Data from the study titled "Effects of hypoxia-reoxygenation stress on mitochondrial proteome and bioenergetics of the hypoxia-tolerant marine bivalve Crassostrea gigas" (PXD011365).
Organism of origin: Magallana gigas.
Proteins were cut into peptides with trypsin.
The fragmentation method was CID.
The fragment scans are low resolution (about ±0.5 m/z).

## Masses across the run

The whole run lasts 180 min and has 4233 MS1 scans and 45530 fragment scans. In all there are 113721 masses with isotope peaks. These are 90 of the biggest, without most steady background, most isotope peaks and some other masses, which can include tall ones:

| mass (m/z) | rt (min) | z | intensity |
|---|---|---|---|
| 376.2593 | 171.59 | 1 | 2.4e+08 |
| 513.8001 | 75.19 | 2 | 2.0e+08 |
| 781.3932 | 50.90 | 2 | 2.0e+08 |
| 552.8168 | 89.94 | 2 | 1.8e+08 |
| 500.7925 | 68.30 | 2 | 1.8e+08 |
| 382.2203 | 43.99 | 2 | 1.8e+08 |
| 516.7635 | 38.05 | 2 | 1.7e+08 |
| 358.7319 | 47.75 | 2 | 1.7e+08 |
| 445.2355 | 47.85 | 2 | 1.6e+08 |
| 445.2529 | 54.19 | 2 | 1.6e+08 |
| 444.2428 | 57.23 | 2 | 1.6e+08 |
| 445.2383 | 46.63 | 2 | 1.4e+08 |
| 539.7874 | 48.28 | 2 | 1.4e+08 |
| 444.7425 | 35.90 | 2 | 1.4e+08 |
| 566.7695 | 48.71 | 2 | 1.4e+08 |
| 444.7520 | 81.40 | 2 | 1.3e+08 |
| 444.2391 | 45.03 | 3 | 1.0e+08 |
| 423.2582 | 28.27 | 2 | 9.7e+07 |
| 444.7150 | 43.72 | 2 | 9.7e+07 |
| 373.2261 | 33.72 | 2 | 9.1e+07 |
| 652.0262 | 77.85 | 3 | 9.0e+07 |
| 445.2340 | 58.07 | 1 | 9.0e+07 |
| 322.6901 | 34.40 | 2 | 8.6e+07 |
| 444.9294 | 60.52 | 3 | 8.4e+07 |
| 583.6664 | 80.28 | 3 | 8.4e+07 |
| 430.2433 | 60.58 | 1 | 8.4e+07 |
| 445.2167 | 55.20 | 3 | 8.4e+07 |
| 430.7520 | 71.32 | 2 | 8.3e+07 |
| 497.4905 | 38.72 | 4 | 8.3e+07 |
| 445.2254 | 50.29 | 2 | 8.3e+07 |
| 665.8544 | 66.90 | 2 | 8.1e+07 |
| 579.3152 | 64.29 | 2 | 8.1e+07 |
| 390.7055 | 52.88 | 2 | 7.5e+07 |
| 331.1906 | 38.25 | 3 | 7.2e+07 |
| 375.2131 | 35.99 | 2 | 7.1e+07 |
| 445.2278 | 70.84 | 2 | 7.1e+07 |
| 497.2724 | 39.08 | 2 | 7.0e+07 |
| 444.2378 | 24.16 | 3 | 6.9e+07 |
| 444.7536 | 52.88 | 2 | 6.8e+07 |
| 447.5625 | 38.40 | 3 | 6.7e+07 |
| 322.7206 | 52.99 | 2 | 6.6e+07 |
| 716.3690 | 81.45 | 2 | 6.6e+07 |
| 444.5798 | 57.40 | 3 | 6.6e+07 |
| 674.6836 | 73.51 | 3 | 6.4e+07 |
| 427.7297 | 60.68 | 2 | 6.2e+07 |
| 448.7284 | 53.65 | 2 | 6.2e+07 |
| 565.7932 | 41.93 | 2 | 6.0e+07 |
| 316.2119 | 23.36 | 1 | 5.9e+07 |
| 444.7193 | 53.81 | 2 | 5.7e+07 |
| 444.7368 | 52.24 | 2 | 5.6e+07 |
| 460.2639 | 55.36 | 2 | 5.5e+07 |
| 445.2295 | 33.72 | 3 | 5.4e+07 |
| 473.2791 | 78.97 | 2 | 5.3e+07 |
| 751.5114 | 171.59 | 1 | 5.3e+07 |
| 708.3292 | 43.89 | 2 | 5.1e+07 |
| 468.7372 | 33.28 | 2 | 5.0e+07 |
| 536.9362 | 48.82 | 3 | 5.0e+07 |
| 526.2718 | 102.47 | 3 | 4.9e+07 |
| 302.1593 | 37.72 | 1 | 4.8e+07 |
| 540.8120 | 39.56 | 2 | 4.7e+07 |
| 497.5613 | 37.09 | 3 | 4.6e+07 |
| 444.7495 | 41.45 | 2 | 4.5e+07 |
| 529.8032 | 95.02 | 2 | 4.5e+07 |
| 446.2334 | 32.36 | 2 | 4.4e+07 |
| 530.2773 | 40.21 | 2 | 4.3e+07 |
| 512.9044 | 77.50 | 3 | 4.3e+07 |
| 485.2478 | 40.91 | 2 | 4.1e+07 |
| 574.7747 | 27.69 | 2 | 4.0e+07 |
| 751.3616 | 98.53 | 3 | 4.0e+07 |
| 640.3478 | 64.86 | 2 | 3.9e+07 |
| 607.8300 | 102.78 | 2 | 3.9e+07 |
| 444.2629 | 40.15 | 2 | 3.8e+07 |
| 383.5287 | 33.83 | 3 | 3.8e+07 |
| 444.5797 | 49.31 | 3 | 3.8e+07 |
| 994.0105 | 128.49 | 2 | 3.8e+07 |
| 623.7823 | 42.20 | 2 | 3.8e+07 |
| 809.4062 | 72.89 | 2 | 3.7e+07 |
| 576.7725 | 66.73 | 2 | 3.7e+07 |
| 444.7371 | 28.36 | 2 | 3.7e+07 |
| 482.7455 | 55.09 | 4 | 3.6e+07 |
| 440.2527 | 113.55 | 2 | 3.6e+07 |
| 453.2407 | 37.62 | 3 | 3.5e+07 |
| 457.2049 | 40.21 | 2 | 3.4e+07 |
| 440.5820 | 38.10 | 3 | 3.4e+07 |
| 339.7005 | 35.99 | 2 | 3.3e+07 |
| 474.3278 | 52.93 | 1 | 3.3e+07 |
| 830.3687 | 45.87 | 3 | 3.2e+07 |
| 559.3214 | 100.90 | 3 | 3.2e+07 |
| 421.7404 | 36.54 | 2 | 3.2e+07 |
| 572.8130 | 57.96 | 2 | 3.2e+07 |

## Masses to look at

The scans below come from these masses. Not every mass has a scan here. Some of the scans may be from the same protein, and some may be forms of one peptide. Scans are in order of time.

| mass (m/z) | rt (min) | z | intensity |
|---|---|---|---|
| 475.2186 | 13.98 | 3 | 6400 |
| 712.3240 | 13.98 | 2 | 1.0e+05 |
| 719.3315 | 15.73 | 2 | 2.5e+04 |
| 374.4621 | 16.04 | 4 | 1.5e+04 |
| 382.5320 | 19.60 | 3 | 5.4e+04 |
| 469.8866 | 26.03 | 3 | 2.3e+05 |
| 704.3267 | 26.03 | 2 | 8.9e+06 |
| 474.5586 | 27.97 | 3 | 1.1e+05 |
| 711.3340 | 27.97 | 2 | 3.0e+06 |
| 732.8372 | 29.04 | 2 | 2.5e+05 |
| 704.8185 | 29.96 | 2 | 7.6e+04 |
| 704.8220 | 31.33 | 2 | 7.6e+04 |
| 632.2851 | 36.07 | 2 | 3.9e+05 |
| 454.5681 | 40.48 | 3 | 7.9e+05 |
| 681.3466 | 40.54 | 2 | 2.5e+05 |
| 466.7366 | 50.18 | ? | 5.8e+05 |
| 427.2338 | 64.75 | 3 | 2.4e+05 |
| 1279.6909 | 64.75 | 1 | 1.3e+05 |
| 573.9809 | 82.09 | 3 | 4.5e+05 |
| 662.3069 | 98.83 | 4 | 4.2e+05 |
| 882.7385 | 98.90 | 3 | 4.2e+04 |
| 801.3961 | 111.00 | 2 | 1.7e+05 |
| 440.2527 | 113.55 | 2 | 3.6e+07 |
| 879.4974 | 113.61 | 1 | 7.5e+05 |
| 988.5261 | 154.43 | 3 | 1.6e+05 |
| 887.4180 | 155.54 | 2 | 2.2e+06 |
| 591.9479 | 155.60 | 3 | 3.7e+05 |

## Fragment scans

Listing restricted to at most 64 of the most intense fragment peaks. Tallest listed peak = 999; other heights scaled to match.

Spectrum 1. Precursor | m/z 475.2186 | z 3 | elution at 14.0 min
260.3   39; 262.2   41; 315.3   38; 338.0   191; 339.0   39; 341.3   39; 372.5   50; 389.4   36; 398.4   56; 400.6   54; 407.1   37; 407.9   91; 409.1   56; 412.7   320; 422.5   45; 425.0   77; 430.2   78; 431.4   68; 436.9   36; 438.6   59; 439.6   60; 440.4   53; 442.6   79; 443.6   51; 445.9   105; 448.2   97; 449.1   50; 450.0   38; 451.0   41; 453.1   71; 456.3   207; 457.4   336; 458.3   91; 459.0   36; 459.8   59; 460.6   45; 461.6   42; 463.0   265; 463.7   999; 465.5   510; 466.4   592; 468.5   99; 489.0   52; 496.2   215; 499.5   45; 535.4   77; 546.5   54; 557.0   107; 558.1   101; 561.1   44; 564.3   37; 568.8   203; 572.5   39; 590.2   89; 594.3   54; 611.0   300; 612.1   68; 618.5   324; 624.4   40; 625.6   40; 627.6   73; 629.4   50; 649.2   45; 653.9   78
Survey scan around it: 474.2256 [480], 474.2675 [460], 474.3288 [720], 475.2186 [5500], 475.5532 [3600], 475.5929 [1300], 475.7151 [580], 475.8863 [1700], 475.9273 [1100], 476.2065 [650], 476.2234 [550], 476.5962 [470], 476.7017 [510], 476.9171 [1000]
Peak identities:
  262.2 y2+ +SR
  496.2 y4+ +SM(+15.99)
  430.2 b4+
  629.4 b6+ +QA
  568.8 y10-H2O++
Rank 1: VAVC(+57.02)QANGQSM(+15.99)SR
Confidence in the match: secure
From: Uncharacterized protein (A0A8W8KNR0, Magallana gigas)

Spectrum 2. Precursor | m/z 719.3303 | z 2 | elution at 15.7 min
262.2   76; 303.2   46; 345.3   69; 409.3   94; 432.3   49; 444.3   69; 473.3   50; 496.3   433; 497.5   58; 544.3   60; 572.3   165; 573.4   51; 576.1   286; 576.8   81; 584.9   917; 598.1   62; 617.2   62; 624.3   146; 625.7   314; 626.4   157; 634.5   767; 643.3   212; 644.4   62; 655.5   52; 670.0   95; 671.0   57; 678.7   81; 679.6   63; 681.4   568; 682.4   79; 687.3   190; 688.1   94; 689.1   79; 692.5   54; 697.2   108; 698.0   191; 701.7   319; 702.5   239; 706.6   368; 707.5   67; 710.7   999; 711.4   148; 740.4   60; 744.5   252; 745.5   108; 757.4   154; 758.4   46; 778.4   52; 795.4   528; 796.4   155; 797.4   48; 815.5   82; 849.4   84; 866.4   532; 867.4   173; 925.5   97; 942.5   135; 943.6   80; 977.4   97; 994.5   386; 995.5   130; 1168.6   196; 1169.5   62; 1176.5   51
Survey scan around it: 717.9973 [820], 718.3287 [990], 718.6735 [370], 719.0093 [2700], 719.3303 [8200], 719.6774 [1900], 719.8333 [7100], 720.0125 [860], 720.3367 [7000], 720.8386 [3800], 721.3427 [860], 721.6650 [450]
Against scan 1, this peptide measures about 14.01 Da heavier. Shared peaks include that scan's y2+ and y4+. Shifted by that mass: scan 1's b4+ to 444.3, b6+ to 643.3.
Peak identities:
  262.2 y2+ +SR
  409.3 y3+ +M(+15.99)
  496.3 y4+ +S
  624.3 y5+ +Q
  681.4 y6+ +G
  795.4 y7+ +N
  866.4 y8+ +A
  994.5 y9+ +Q
  1168.6 y10+ +C(+71.04)
  584.9 y10++
  634.5 y11++ +V
  670.0 y12++ +A
  444.3 b4+
  572.3 b5+ +Q
  643.3 b6+ +A
  757.4 b7+ +N
  942.5 b9+ +GQ
  1176.5 b11+ +SM(+15.99)
  778.4 y7-NH3+
  849.4 y8-NH3+
  977.4 y9-NH3+
  626.4 b6-NH3+
  740.4 b7-NH3+
  925.5 b9-NH3+
  544.3 a5+
  710.7 precursor-H2O++
  497.5 y4+ iso1
  573.4 b5+ iso1
  644.4 b6+ iso1
  682.4 y6+ iso1
  758.4 b7+ iso1
  867.4 y8+ iso1
  943.6 b9+ iso1
  995.5 y9+ iso1
  1169.5 y10+ iso1
Rank 1: VAVC(+71.04)QANGQSM(+15.99)SR
Confidence in the match: probable
From: Uncharacterized protein (A0A8W8KNR0, Magallana gigas)

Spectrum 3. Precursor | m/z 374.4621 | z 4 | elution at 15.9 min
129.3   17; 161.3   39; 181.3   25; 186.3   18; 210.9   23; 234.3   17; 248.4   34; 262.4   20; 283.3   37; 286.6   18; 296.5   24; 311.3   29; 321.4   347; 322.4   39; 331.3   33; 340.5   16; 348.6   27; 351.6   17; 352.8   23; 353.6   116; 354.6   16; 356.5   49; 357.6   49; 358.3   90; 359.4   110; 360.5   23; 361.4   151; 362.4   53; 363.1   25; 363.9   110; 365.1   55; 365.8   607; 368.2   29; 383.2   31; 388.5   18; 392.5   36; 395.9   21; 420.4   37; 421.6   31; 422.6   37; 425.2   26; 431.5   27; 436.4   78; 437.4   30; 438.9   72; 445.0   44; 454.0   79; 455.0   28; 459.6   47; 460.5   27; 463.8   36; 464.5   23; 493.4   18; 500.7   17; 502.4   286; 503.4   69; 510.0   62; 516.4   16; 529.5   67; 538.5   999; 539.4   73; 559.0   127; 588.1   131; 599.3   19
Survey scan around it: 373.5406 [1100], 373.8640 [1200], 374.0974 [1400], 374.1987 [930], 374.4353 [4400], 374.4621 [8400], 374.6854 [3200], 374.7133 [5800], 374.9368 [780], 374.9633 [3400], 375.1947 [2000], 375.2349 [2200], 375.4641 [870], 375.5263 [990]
Peak identities:
  321.4 y3+ +SSK
  538.5 b10++
  359.4 b10+++
  588.1 b11++ +V
Rank 1: VLKQVHPDTGVSSK
Confidence in the match: favoured
From: Histone H2B (CGI_10008057, K1R2K6, Magallana gigas), if the peptide is right

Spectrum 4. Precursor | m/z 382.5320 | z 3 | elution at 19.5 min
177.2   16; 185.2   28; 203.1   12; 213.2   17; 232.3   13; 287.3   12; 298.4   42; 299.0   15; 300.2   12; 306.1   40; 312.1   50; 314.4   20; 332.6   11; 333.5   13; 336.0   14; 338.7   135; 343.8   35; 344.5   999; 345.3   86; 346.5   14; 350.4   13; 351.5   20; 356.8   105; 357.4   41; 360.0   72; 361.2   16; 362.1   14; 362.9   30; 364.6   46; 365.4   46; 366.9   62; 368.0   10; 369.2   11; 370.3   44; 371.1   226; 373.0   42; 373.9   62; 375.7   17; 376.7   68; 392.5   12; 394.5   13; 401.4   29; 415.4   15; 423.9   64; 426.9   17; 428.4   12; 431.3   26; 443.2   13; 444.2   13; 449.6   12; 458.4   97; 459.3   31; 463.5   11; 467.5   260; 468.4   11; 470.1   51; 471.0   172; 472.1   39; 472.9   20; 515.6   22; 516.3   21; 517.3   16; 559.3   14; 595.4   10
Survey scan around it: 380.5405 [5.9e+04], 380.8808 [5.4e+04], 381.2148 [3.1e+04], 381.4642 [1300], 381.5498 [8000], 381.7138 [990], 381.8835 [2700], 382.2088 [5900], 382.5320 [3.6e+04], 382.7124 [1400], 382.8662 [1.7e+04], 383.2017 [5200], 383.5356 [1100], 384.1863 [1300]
Peak identities:
  458.4 y4+
  298.4 y5++ +H
  366.9 y6++ +H
  423.9 y7++ +N
  467.5 y8++ +S
  401.4 b7++
  185.2 a2+
  344.5 y9+++ or b6++
  459.3 y4+ iso1
Rank 1: DPSNHHLLGR
Confidence in the match: secure
From: Regulator of microtubule dynamics protein 2 (A0A8W8I2W4, Magallana gigas)

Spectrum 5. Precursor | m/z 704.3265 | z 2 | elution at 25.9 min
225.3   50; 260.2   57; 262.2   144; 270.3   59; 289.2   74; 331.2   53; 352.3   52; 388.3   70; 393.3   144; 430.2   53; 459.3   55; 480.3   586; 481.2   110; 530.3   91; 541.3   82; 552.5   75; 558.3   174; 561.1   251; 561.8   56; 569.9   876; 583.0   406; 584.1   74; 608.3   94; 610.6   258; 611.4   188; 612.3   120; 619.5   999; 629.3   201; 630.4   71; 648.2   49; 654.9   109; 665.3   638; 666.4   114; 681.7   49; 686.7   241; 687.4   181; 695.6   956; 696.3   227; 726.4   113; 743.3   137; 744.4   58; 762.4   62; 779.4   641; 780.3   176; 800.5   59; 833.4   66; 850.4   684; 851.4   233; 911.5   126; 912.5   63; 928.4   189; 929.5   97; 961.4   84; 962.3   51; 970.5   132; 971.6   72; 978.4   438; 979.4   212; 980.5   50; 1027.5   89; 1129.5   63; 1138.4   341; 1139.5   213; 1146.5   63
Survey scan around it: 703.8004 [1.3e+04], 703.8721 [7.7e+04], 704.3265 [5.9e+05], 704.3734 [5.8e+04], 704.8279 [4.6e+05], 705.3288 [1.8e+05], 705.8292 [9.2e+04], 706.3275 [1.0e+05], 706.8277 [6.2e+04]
Compared with scan 1, the neutral mass is about 16.00 Da lighter. The peaks in common include that scan's b4+, b6+ and y2+. Shifted by that mass: that scan's y4+ to 480.3.
Peak identities:
  262.2 y2+ +SR
  393.3 y3+ +M
  480.3 y4+ +S
  608.3 y5+ +Q
  665.3 y6+ +G
  779.4 y7+ +N
  850.4 y8+ +A
  978.4 y9+ +Q
  1138.4 y10+ +C(+57.02)
  569.9 y10++
  619.5 y11++ +V
  654.9 y12++ +A
  270.3 b3+ +VAV
  430.2 b4+ +C(+57.02)
  558.3 b5+ +Q
  629.3 b6+ +A
  743.3 b7+ +N
  800.5 b8+ +G
  928.4 b9+ +Q
  1146.5 b11+ +SM
  648.2 y6-NH3+
  762.4 y7-NH3+
  833.4 y8-NH3+
  961.4 y9-NH3+
  541.3 b5-NH3+
  611.4 b6-H2O+
  726.4 b7-NH3+
  911.5 b9-NH3+
  1129.5 b11-NH3+
  530.3 a5+
  695.6 precursor-H2O++
  481.2 y4+ iso1
  630.4 b6+ iso1
  666.4 y6+ iso1
  744.4 b7+ iso1
  780.3 y7+ iso1
  851.4 y8+ iso1
  912.5 b9-NH3+ iso1
  929.5 b9+ iso1
  962.3 y9-NH3+ iso1
  979.4 y9+ iso1
  1139.5 y10+ iso1
Rank 1: VAVC(+57.02)QANGQSMSR
Confidence in the match: secure
From: Uncharacterized protein (A0A8W8KNR0, Magallana gigas)

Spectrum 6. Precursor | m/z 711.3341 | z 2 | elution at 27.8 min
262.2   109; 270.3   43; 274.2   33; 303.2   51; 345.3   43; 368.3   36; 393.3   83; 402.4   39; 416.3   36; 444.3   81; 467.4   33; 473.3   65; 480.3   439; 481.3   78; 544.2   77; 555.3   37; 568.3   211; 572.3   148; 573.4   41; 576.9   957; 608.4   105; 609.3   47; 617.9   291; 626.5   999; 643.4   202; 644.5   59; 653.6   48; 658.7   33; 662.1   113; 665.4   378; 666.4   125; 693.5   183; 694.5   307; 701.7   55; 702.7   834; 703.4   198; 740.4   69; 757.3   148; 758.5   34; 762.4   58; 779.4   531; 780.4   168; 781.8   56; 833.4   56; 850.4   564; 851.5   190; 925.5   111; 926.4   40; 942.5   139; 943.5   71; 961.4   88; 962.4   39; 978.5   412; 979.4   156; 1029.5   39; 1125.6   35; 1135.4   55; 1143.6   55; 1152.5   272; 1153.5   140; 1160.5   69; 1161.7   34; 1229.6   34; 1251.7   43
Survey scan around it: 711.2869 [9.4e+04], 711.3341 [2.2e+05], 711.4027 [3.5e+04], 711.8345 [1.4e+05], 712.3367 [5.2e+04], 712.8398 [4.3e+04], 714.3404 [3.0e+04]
Compared with scan 5, the neutral mass is about 14.02 Da heavier. Recurring here: that scan's y2+, y3+, y4+, y5+, y6+, y7+, y8+ and y9+. Shifted by that mass: scan 5's b4+ to 444.3, b5+ to 572.3, b6+ to 643.4, b7+ to 757.3, b9+ to 942.5.
Peak identities:
  262.2 y2+ +SR
  393.3 y3+ +M
  480.3 y4+ +S
  608.4 y5+ +Q
  665.4 y6+ +G
  779.4 y7+ +N
  850.4 y8+ +A
  978.5 y9+ +Q
  1152.5 y10+ +C(+71.04)
  576.9 y10++
  1251.7 y11+ +V
  626.5 y11++
  662.1 y12++ +A
  270.3 b3+ +VAV
  444.3 b4+ +C(+71.04)
  572.3 b5+ +Q
  643.4 b6+ +A
  757.3 b7+ +N
  942.5 b9+ +GQ
  1029.5 b10+ +S
  1160.5 b11+ +M
  762.4 y7-NH3+
  833.4 y8-NH3+
  961.4 y9-NH3+
  555.3 b5-NH3+
  740.4 b7-NH3+
  925.5 b9-NH3+
  1143.6 b11-NH3+
  1229.6 b12-H2O+
  416.3 a4+
  544.2 a5+
  702.7 precursor-H2O++
  481.3 y4+ iso1
  573.4 b5+ iso1
  609.3 y5+ iso1
  644.5 b6+ iso1
  666.4 y6+ iso1
  758.5 b7+ iso1
  780.4 y7+ iso1
  851.5 y8+ iso1
  926.4 b9-NH3+ iso1
  943.5 b9+ iso1
  962.4 y9-NH3+ iso1
  979.4 y9+ iso1
  1153.5 y10+ iso1
  1161.7 b11+ iso1
Rank 1: VAVC(+71.04)QANGQSMSR
Confidence in the match: probable
From: Uncharacterized protein (A0A8W8KNR0, Magallana gigas)

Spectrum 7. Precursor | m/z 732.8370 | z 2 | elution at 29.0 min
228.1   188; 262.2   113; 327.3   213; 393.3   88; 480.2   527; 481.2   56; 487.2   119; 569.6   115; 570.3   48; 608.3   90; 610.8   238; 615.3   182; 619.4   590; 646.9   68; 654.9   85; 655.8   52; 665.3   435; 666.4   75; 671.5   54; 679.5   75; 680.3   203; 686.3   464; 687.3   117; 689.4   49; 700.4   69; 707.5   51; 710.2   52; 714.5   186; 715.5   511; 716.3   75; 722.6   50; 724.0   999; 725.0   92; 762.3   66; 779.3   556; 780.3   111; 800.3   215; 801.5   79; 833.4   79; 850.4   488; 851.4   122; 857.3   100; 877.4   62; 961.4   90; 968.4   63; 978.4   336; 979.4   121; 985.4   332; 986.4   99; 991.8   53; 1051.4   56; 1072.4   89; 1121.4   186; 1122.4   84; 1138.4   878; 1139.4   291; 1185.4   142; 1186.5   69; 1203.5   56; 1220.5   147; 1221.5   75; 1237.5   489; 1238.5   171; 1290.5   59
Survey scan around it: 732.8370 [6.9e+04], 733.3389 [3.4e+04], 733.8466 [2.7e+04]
Relative to scan 5, this peptide measures about 57.02 Da heavier. The peaks in common include that scan's y6+, y7+, y8+, y9+, y10+, y10++, y11++ and y12++. Moved by the same mass: that scan's b3+ to 327.3, b4+ to 487.2, b5+ to 615.3, b6+ to 686.3, b7+ to 800.3.
Peak identities:
  262.2 y2+ +SR
  393.3 y3+ +M
  480.2 y4+ +S
  608.3 y5+ +Q
  665.3 y6+ +G
  779.3 y7+ +N
  850.4 y8+ +A
  978.4 y9+ +Q
  1138.4 y10+ +C(+57.02)
  569.6 y10++
  1237.5 y11+ +V
  619.4 y11++
  654.9 y12++ +A
  228.1 b2+ +(+57.02)-VA
  327.3 b3+ +V
  487.2 b4+ +C(+57.02)
  615.3 b5+ +Q
  686.3 b6+ +A
  800.3 b7+ +N
  857.3 b8+ +G
  985.4 b9+ +Q
  1072.4 b10+ +S
  1203.5 b11+ +M
  762.3 y7-NH3+
  833.4 y8-NH3+
  961.4 y9-NH3+
  1121.4 y10-NH3+
  1220.5 y11-NH3+
  968.4 b9-NH3+
  1185.4 b11-H2O+
  724.0 precursor-H2O++
  481.2 y4+ iso1
  666.4 y6+ iso1
  687.3 b6+ iso1
  780.3 y7+ iso1
  801.5 b7+ iso1
  851.4 y8+ iso1
  979.4 y9+ iso1
  986.4 b9+ iso1
  1122.4 y10-NH3+ iso1
  1139.4 y10+ iso1
  1221.5 y11-NH3+ iso1
  1238.5 y11+ iso1
Rank 1: (+57.02)-VAVC(+57.02)QANGQSMSR
Confidence in the match: probable
From: Uncharacterized protein (A0A8W8KNR0, Magallana gigas)

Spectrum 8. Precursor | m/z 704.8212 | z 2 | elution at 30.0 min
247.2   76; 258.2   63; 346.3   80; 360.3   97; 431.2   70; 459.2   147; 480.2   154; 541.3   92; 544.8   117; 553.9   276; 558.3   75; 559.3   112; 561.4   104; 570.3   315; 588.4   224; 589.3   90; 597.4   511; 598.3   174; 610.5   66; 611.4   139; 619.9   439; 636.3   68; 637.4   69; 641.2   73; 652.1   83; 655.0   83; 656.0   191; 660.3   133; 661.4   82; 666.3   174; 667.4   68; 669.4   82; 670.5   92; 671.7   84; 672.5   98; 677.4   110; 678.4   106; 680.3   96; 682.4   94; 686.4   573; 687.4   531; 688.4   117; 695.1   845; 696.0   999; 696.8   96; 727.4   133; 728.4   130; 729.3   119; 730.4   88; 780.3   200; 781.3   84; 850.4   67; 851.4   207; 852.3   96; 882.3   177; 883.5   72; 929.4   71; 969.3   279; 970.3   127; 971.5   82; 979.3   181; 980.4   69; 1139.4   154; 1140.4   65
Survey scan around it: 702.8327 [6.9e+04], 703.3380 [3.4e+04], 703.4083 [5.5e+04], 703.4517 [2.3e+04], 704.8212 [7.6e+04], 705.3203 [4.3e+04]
Compared with scan 5, the neutral mass is about 0.99 Da heavier. The peaks in common include that scan's b5+, y4+, y10++ and y11++.
Peak identities:
  480.2 y4+
  780.3 y7+ +N(+0.98)GQ
  851.4 y8+ +A
  979.3 y9+ +Q
  1139.4 y10+ +C(+57.02)
  570.3 y10++
  619.9 y11++ +V
  558.3 b5+
  929.4 b9+
  541.3 b5-NH3+
  696.0 precursor-H2O++
  781.3 y7+ iso1
  852.3 y8+ iso1
  980.4 y9+ iso1
  1140.4 y10+ iso1
Rank 1: VAVC(+57.02)QAN(+0.98)GQSMSR
Confidence in the match: uncertain
Could also be: VAVC(+57.02)QANGQ(+0.98)SMSR (uncertain)
The peaks do not settle the modification site.
From: Uncharacterized protein (A0A8W8KNR0, Magallana gigas)

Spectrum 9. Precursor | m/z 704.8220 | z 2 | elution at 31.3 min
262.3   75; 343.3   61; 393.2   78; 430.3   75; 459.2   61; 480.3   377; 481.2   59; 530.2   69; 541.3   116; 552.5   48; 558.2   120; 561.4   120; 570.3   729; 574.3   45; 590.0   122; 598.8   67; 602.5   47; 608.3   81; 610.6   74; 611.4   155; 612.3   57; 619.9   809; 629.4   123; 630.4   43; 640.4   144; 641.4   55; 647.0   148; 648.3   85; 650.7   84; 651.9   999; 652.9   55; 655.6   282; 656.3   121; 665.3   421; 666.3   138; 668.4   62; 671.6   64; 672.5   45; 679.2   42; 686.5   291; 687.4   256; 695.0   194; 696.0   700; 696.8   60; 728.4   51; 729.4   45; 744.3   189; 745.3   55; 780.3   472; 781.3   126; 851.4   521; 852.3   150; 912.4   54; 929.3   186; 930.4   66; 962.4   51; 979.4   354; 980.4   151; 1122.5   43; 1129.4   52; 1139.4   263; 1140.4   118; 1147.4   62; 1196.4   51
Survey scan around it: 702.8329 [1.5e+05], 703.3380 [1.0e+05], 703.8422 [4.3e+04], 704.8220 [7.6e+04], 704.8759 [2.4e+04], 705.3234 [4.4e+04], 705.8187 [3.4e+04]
Compared with scan 5, this peptide measures about 0.99 Da heavier. The peaks in common include scan 5's b6+, y2+, y3+, y4+, y5+, y6+, y10++ and y11++.
Peak identities:
  262.3 y2+ +SR
  393.2 y3+ +M
  480.3 y4+ +S
  608.3 y5+ +Q
  665.3 y6+ +G
  780.3 y7+ +N(+0.98)
  851.4 y8+ +A
  979.4 y9+ +Q
  1139.4 y10+ +C(+57.02)
  570.3 y10++
  619.9 y11++ +V
  430.3 b4+
  558.2 b5+ +Q
  629.4 b6+ +A
  744.3 b7+ +N(+0.98)
  929.3 b9+ +GQ
  1147.4 b11+ +SM
  648.3 y6-NH3+
  962.4 y9-NH3+
  1122.5 y10-NH3+
  561.4 y10-H2O++
  541.3 b5-NH3+
  912.4 b9-NH3+
  1129.4 b11-H2O+
  530.2 a5+
  696.0 precursor-H2O++
  481.2 y4+ iso1
  630.4 b6+ iso1
  666.3 y6+ iso1
  745.3 b7+ iso1
  781.3 y7+ iso1
  852.3 y8+ iso1
  930.4 b9+ iso1
  980.4 y9+ iso1
  1140.4 y10+ iso1
Rank 1: VAVC(+57.02)QAN(+0.98)GQSMSR
Confidence in the match: secure
From: Uncharacterized protein (A0A8W8KNR0, Magallana gigas)

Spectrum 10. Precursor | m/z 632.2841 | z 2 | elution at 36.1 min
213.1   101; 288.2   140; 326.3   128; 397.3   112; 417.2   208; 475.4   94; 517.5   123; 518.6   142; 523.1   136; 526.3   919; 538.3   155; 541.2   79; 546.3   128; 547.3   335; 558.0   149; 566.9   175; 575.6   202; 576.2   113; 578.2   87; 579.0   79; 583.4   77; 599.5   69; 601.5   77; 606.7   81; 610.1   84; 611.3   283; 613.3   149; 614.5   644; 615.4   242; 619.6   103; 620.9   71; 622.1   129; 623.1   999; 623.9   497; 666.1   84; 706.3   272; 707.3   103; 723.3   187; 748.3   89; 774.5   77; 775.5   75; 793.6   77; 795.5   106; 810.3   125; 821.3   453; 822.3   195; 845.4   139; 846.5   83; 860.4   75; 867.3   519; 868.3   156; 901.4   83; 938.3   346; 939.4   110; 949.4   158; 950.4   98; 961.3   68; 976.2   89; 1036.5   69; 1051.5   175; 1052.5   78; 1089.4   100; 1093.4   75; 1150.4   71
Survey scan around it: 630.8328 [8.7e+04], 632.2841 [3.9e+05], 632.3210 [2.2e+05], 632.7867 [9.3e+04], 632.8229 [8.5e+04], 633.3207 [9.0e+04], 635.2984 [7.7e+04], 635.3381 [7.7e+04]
Peak identities:
  288.2 y2+ +LR
  417.2 y3+ +E
  546.3 y4+ +E
  706.3 y5+ +C(+57.02)
  821.3 y6+ +D
  949.4 y7+ +Q
  475.4 y7++
  1036.5 y8+ +S
  518.6 y8++
  1093.4 y9+ +G
  547.3 y9++
  1150.4 y10+ +G
  976.2 b9+
  1089.4 b10+ +L
  541.2 b6-NH3+
  623.1 precursor-H2O++
  707.3 y5+ iso1
  822.3 y6+ iso1
  950.4 y7+ iso1
Rank 1: LGGSQDC(+57.02)EELR
Confidence in the match: secure
From: Programmed cell death protein 10 dimerisation domain-containing protein (A0A8W8IU18, Magallana gigas)

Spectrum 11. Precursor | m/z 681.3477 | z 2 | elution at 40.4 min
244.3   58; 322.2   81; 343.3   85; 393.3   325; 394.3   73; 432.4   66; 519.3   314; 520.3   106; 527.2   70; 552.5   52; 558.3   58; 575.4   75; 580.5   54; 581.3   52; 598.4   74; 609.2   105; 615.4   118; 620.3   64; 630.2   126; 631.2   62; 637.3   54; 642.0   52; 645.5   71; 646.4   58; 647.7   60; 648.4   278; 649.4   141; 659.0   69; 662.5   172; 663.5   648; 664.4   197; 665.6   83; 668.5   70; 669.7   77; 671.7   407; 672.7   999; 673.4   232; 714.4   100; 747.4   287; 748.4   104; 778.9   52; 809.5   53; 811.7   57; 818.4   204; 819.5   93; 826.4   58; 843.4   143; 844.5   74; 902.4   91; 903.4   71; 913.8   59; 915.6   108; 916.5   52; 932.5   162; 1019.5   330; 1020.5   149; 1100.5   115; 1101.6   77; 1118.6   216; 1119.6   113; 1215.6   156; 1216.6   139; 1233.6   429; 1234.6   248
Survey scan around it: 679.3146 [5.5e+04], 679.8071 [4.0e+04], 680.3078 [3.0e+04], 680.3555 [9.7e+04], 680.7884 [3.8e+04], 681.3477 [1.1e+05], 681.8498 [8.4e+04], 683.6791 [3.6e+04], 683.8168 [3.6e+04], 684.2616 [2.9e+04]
Peak identities:
  432.4 y4+
  519.3 y5+ +S
  648.4 y6+ +E
  747.4 y7+ +V
  818.4 y8+ +A
  932.5 y9+ +N
  1019.5 y10+ +S
  1118.6 y11+ +V
  1233.6 y12+ +D
  343.3 b3+ +KDV
  615.4 b6+ +SNA
  714.4 b7+ +V
  843.4 b8+ +E
  1100.5 b11+ +SGL
  1215.6 b12+ +D
  527.2 b5-NH3+
  598.4 b6-NH3+
  826.4 b8-NH3+
  672.7 precursor-H2O++
  520.3 y5+ iso1
  649.4 y6+ iso1
  748.4 y7+ iso1
  819.5 y8+ iso1
  844.5 b8+ iso1
  1020.5 y10+ iso1
  1119.6 y11+ iso1
  1234.6 y12+ iso1
Rank 1: KDVSNAVESGLDK
Confidence in the match: secure
From: Tetraspanin (A0A8W8I208, Magallana gigas)

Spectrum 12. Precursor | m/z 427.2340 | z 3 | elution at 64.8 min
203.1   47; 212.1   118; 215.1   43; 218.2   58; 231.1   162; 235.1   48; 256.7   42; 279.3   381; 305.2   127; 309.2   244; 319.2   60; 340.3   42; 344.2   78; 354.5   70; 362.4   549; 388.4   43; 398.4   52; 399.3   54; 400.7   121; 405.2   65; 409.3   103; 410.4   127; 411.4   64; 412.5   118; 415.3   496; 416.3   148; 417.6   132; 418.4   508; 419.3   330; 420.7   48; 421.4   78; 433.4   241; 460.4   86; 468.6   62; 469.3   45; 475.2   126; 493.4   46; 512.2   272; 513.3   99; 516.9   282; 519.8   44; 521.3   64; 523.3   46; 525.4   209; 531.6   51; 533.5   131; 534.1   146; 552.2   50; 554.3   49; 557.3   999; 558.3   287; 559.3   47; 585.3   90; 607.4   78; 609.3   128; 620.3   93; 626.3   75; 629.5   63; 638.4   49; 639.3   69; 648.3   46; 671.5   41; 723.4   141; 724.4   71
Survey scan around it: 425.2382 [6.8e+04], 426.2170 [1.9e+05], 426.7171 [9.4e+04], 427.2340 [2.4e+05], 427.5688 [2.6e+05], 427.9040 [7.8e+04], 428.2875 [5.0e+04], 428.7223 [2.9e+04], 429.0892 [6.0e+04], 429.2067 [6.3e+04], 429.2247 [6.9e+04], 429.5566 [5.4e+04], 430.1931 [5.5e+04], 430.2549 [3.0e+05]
Peak identities:
  218.2 y2+ +AK
  557.3 y5+ +PIE
  279.3 y5++
  671.5 y6+ +N
  433.4 y8++ +PP
  525.4 y10++ +LA
  231.1 b2+ +TE
  344.2 b3+ +L
  415.3 b4+ +A
  512.2 b5+ +P
  609.3 b6+ +P
  305.2 b6++
  723.4 b7+ +N
  362.4 b7++
  203.1 a2+
  460.4 y4+ or y9-NH3++
  416.3 b4+ iso1
  513.3 b5+ iso1
  558.3 y5+ iso1
  724.4 b7+ iso1
Rank 1: TELAPPNPIEAK
Confidence in the match: secure
From: Uncharacterized protein (A0A8W8KNR0, Magallana gigas)

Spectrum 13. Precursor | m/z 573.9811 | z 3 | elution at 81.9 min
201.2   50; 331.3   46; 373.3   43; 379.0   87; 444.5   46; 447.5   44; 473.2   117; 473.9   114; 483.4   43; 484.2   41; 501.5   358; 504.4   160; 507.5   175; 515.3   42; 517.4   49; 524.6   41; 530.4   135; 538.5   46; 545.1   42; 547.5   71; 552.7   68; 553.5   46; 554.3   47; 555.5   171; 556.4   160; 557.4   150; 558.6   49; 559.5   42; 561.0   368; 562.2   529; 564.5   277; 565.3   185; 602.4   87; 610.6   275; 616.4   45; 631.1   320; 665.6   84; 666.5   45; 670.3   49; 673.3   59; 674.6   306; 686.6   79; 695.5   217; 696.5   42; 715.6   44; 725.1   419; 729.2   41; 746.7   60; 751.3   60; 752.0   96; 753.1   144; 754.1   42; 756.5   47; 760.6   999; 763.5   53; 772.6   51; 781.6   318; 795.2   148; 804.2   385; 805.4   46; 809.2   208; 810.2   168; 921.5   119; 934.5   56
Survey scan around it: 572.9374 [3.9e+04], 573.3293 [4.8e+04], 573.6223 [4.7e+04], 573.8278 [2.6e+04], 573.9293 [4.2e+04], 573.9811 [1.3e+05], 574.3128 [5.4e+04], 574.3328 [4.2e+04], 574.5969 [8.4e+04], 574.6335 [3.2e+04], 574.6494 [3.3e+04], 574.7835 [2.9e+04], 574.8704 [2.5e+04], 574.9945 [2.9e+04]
Peak identities:
  473.2 y4+
  756.5 y6+ +PW
  379.0 y6++
  447.5 y7++ +H
  504.4 y8++ +N
  561.0 y9++ +L
  610.6 y10++ +V
  674.6 y11++ +Q
  725.1 y12++ +T
  760.6 y13++ +A
  507.5 y13+++
  804.2 y14++ +S
  201.2 b2+ +LS
  373.3 b4+ +AT
  695.5 b7-H2O+
  501.5 b5+ or y13-H2O+++
  696.5 b7-H2O+ iso1
Rank 1: LSATQVLNHPWVAQR
Confidence in the match: secure
From: Ribosomal protein S6 kinase (A0A8W8J9Q4, Magallana gigas)

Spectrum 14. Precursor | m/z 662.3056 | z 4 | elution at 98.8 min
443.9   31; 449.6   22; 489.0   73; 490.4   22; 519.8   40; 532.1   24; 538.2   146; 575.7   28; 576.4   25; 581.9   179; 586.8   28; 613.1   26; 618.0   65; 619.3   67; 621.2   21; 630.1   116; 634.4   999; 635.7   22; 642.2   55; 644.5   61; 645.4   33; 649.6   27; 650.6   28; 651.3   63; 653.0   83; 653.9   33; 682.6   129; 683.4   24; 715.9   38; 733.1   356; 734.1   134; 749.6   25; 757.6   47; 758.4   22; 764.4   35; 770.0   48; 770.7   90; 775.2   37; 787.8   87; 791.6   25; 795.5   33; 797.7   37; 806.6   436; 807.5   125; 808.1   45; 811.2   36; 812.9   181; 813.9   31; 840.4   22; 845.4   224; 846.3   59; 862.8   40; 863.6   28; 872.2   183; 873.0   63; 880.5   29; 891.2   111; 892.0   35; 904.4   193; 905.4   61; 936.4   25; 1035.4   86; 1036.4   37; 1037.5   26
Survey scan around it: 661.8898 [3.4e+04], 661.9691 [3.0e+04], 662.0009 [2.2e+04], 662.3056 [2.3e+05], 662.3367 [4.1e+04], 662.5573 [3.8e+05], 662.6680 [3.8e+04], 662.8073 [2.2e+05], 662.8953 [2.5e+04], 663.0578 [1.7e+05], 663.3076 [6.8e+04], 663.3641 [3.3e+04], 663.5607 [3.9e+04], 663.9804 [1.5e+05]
Peak identities:
  621.2 y5+
  682.6 y11++
  733.1 y12++ +T
  806.6 y13++ +F
  538.2 y13+++
  872.2 y14++ +M
  581.9 y14+++
  812.9 y21+++
  845.4 y22+++ +P
  904.4 b9+
  1035.4 b10+ +M
  905.4 b9+ iso1
  1036.4 b10+ iso1
Rank 1: IPGAYGDTEMFTEEDIKKMDAER
Confidence in the match: secure
From: Uncharacterized protein (A0A8W8KNR0, Magallana gigas)

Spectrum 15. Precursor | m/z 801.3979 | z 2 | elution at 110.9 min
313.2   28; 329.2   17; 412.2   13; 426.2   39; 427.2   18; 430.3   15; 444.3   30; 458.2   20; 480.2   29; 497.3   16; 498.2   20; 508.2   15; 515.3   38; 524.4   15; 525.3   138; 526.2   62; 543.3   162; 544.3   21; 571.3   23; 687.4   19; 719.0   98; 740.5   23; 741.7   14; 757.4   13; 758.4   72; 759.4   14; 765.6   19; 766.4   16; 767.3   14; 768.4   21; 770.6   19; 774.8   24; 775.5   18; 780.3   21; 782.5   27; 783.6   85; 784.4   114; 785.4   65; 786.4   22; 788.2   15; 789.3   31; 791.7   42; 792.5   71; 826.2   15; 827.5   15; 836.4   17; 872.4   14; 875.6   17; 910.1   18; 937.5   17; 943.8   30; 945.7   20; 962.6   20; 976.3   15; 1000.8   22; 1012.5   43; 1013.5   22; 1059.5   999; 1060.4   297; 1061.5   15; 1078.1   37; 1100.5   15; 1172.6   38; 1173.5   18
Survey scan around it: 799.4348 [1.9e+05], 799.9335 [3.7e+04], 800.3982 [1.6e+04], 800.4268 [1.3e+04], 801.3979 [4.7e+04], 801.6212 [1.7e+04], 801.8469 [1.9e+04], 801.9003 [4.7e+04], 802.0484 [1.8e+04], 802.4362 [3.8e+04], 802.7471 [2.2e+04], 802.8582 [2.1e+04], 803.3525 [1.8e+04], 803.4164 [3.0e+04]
Peak identities:
  758.4 y6+
  962.6 y8+ +GF
  1059.5 y9+ +P
  1172.6 y10+ +L
  543.3 b5+
  525.3 b5-H2O+
  515.3 a5+
  792.5 precursor-H2O++
  544.3 b5+ iso1
  759.4 y6+ iso1
  1060.4 y9+ iso1
  1173.5 y10+ iso1
Rank 1: VDNTLPGFAYDYVK
Confidence in the match: secure
From: Programmed cell death protein 10 dimerisation domain-containing protein (A0A8W8IU18, Magallana gigas)

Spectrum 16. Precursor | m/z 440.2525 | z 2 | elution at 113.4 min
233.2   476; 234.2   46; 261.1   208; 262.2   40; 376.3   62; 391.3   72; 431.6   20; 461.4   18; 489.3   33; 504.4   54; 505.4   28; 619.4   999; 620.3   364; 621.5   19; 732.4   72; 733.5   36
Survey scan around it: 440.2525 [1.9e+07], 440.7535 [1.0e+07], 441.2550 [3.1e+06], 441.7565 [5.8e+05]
Peak identities:
  391.3 y3+ +PFK
  504.4 y4+ +L
  619.4 y5+ +D
  732.4 y6+ +L
  261.1 b2+ +FL
  376.3 b3+ +D
  489.3 b4+ +L
  233.2 a2+
  620.3 y5+ iso1
Rank 1: FLDLPFK
Confidence in the match: secure
From: Uncharacterized protein (A0A8W8KNR0, Magallana gigas)

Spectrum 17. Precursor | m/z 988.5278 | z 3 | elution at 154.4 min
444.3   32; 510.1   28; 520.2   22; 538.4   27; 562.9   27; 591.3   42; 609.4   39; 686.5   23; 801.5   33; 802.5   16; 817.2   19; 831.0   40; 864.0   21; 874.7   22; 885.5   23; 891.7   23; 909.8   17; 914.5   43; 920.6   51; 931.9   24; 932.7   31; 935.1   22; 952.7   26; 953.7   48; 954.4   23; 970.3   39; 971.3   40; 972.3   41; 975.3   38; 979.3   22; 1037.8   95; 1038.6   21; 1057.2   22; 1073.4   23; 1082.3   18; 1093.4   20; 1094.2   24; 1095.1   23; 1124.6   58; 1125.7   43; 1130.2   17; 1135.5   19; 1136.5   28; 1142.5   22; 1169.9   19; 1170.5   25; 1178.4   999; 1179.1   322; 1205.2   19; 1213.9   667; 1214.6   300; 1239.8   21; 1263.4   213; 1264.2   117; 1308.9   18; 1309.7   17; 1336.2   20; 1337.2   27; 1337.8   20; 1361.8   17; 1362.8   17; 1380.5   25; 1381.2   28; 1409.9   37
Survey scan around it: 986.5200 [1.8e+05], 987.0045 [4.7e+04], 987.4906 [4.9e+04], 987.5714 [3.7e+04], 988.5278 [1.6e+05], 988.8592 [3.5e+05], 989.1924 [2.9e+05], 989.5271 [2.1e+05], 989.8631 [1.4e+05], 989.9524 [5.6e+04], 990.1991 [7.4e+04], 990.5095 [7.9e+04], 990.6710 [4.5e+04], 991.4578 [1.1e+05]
Peak identities:
  444.3 y4+
  686.5 y6+ +NQ
  801.5 y7+ +D
  914.5 y8+ +L
  1124.6 y10+ +PI
  562.9 y10++
  952.7 y17++
  1037.8 y19++ +LG
  1094.2 y20++ +L
  1178.4 y22++ +PA
  1213.9 y23++ +A
  1263.4 y24++ +V
  1380.5 y26++ +SF
  538.4 b5+
  609.4 b6+ +A
  591.3 b6-H2O+
  802.5 y7+ iso1
  1125.7 y10+ iso1
Rank 1: GFSFVAPALLGEDNHVANPILDNQIALK
Confidence in the match: secure
From: Ribosomal protein S6 kinase (A0A8W8J9Q4, Magallana gigas)

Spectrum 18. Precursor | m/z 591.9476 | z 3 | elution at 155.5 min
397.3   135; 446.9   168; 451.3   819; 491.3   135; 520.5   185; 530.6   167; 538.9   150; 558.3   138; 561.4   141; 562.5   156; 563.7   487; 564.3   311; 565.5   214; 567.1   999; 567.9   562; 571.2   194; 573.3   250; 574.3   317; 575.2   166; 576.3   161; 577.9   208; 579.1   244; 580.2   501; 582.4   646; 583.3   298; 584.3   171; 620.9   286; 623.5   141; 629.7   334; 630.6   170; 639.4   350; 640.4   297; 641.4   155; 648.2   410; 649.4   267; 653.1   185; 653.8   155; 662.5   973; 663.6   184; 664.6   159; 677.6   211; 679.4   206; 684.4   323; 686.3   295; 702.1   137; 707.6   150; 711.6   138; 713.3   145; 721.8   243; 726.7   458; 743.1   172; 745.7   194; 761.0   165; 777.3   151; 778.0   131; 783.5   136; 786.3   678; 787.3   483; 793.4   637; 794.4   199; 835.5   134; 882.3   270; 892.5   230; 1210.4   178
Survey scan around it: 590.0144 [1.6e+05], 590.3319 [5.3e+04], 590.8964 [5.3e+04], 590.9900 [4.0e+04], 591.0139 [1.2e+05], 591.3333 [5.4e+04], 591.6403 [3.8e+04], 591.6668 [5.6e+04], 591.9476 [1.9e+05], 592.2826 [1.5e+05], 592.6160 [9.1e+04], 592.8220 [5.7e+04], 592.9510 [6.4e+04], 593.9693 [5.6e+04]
Peak identities:
  451.3 y3+ +FER
  564.3 y4+ +I
  679.4 y5+ +D
  793.4 y6+ +N
  397.3 y6++
  892.5 y7+ +V
  446.9 y7++
  520.5 y8++ +F
  563.7 y9++ +S
  620.9 y10++ +N
  686.3 y11++ +M
  743.1 y12++ +I
  786.3 y13++ +S
  648.2 b6+
  491.3 b9++ +SFV
  662.5 b12++ +NDI
  794.4 y6+ iso1
Rank 1: AMSIMNSFVNDIFER
Confidence in the match: secure
From: Histone H2B (CGI_10008057, K1R2K6, Magallana gigas)

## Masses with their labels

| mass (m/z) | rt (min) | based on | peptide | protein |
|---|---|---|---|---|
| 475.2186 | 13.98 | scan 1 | VAVC(+57.02)QANGQSM(+15.99)SR | Uncharacterized protein (A0A8W8KNR0) |
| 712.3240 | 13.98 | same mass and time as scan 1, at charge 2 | VAVC(+57.02)QANGQSM(+15.99)SR | Uncharacterized protein (A0A8W8KNR0) |
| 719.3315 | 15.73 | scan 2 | VAVC(+71.04)QANGQSM(+15.99)SR | Uncharacterized protein (A0A8W8KNR0) |
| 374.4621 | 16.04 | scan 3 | VLKQVHPDTGVSSK (uncertain) | Histone H2B (K1R2K6), if the peptide is right |
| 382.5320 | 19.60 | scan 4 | DPSNHHLLGR | Regulator of microtubule dynamics protein 2 (A0A8W8I2W4) |
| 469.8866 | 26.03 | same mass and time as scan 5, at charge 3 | VAVC(+57.02)QANGQSMSR | Uncharacterized protein (A0A8W8KNR0) |
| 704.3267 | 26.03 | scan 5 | VAVC(+57.02)QANGQSMSR | Uncharacterized protein (A0A8W8KNR0) |
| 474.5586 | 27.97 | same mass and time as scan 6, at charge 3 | VAVC(+71.04)QANGQSMSR | Uncharacterized protein (A0A8W8KNR0) |
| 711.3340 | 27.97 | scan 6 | VAVC(+71.04)QANGQSMSR | Uncharacterized protein (A0A8W8KNR0) |
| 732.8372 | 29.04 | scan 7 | (+57.02)-VAVC(+57.02)QANGQSMSR | Uncharacterized protein (A0A8W8KNR0) |
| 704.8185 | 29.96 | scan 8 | VAVC(+57.02)QAN(+0.98)GQSMSR (site uncertain) | Uncharacterized protein (A0A8W8KNR0) |
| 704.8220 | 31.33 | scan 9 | VAVC(+57.02)QAN(+0.98)GQSMSR | Uncharacterized protein (A0A8W8KNR0) |
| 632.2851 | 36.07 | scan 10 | LGGSQDC(+57.02)EELR | Programmed cell death protein 10 dimerisation domain-containing protein (A0A8W8IU18) |
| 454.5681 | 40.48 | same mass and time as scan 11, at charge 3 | KDVSNAVESGLDK | Tetraspanin (A0A8W8I208) |
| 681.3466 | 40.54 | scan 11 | KDVSNAVESGLDK | Tetraspanin (A0A8W8I208) |
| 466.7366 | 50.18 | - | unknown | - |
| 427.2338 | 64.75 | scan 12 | TELAPPNPIEAK | Uncharacterized protein (A0A8W8KNR0) |
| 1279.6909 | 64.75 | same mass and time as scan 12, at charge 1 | TELAPPNPIEAK | Uncharacterized protein (A0A8W8KNR0) |
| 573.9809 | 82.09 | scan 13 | LSATQVLNHPWVAQR | Ribosomal protein S6 kinase (A0A8W8J9Q4) |
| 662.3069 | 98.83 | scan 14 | IPGAYGDTEMFTEEDIKKMDAER | Uncharacterized protein (A0A8W8KNR0) |
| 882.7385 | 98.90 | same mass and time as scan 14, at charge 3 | IPGAYGDTEMFTEEDIKKMDAER | Uncharacterized protein (A0A8W8KNR0) |
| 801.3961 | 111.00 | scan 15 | VDNTLPGFAYDYVK | Programmed cell death protein 10 dimerisation domain-containing protein (A0A8W8IU18) |
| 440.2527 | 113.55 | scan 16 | FLDLPFK | Uncharacterized protein (A0A8W8KNR0) |
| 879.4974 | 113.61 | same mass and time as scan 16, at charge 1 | FLDLPFK | Uncharacterized protein (A0A8W8KNR0) |
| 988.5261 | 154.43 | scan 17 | GFSFVAPALLGEDNHVANPILDNQIALK | Ribosomal protein S6 kinase (A0A8W8J9Q4) |
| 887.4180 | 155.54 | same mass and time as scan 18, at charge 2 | AMSIMNSFVNDIFER | Histone H2B (K1R2K6) |
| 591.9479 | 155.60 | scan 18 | AMSIMNSFVNDIFER | Histone H2B (K1R2K6) |

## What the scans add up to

- Scans 1, 2, 5, 6, 7, 8, 9, 12, 14 and 16: 4 peptides of Uncharacterized protein (A0A8W8KNR0, Magallana gigas). These scans cover residues 31-43, 53-64, 70-76 and 120-142 of its 146 residues.
- Scans 10 and 15: 2 peptides of Programmed cell death protein 10 dimerisation domain-containing protein (A0A8W8IU18, Magallana gigas). These scans cover residues 45-58 and 79-89 of its 214 residues.
- Scans 13 and 17: 2 peptides of Ribosomal protein S6 kinase (A0A8W8J9Q4, Magallana gigas). These scans cover residues 374-401 and 661-675 of its 733 residues.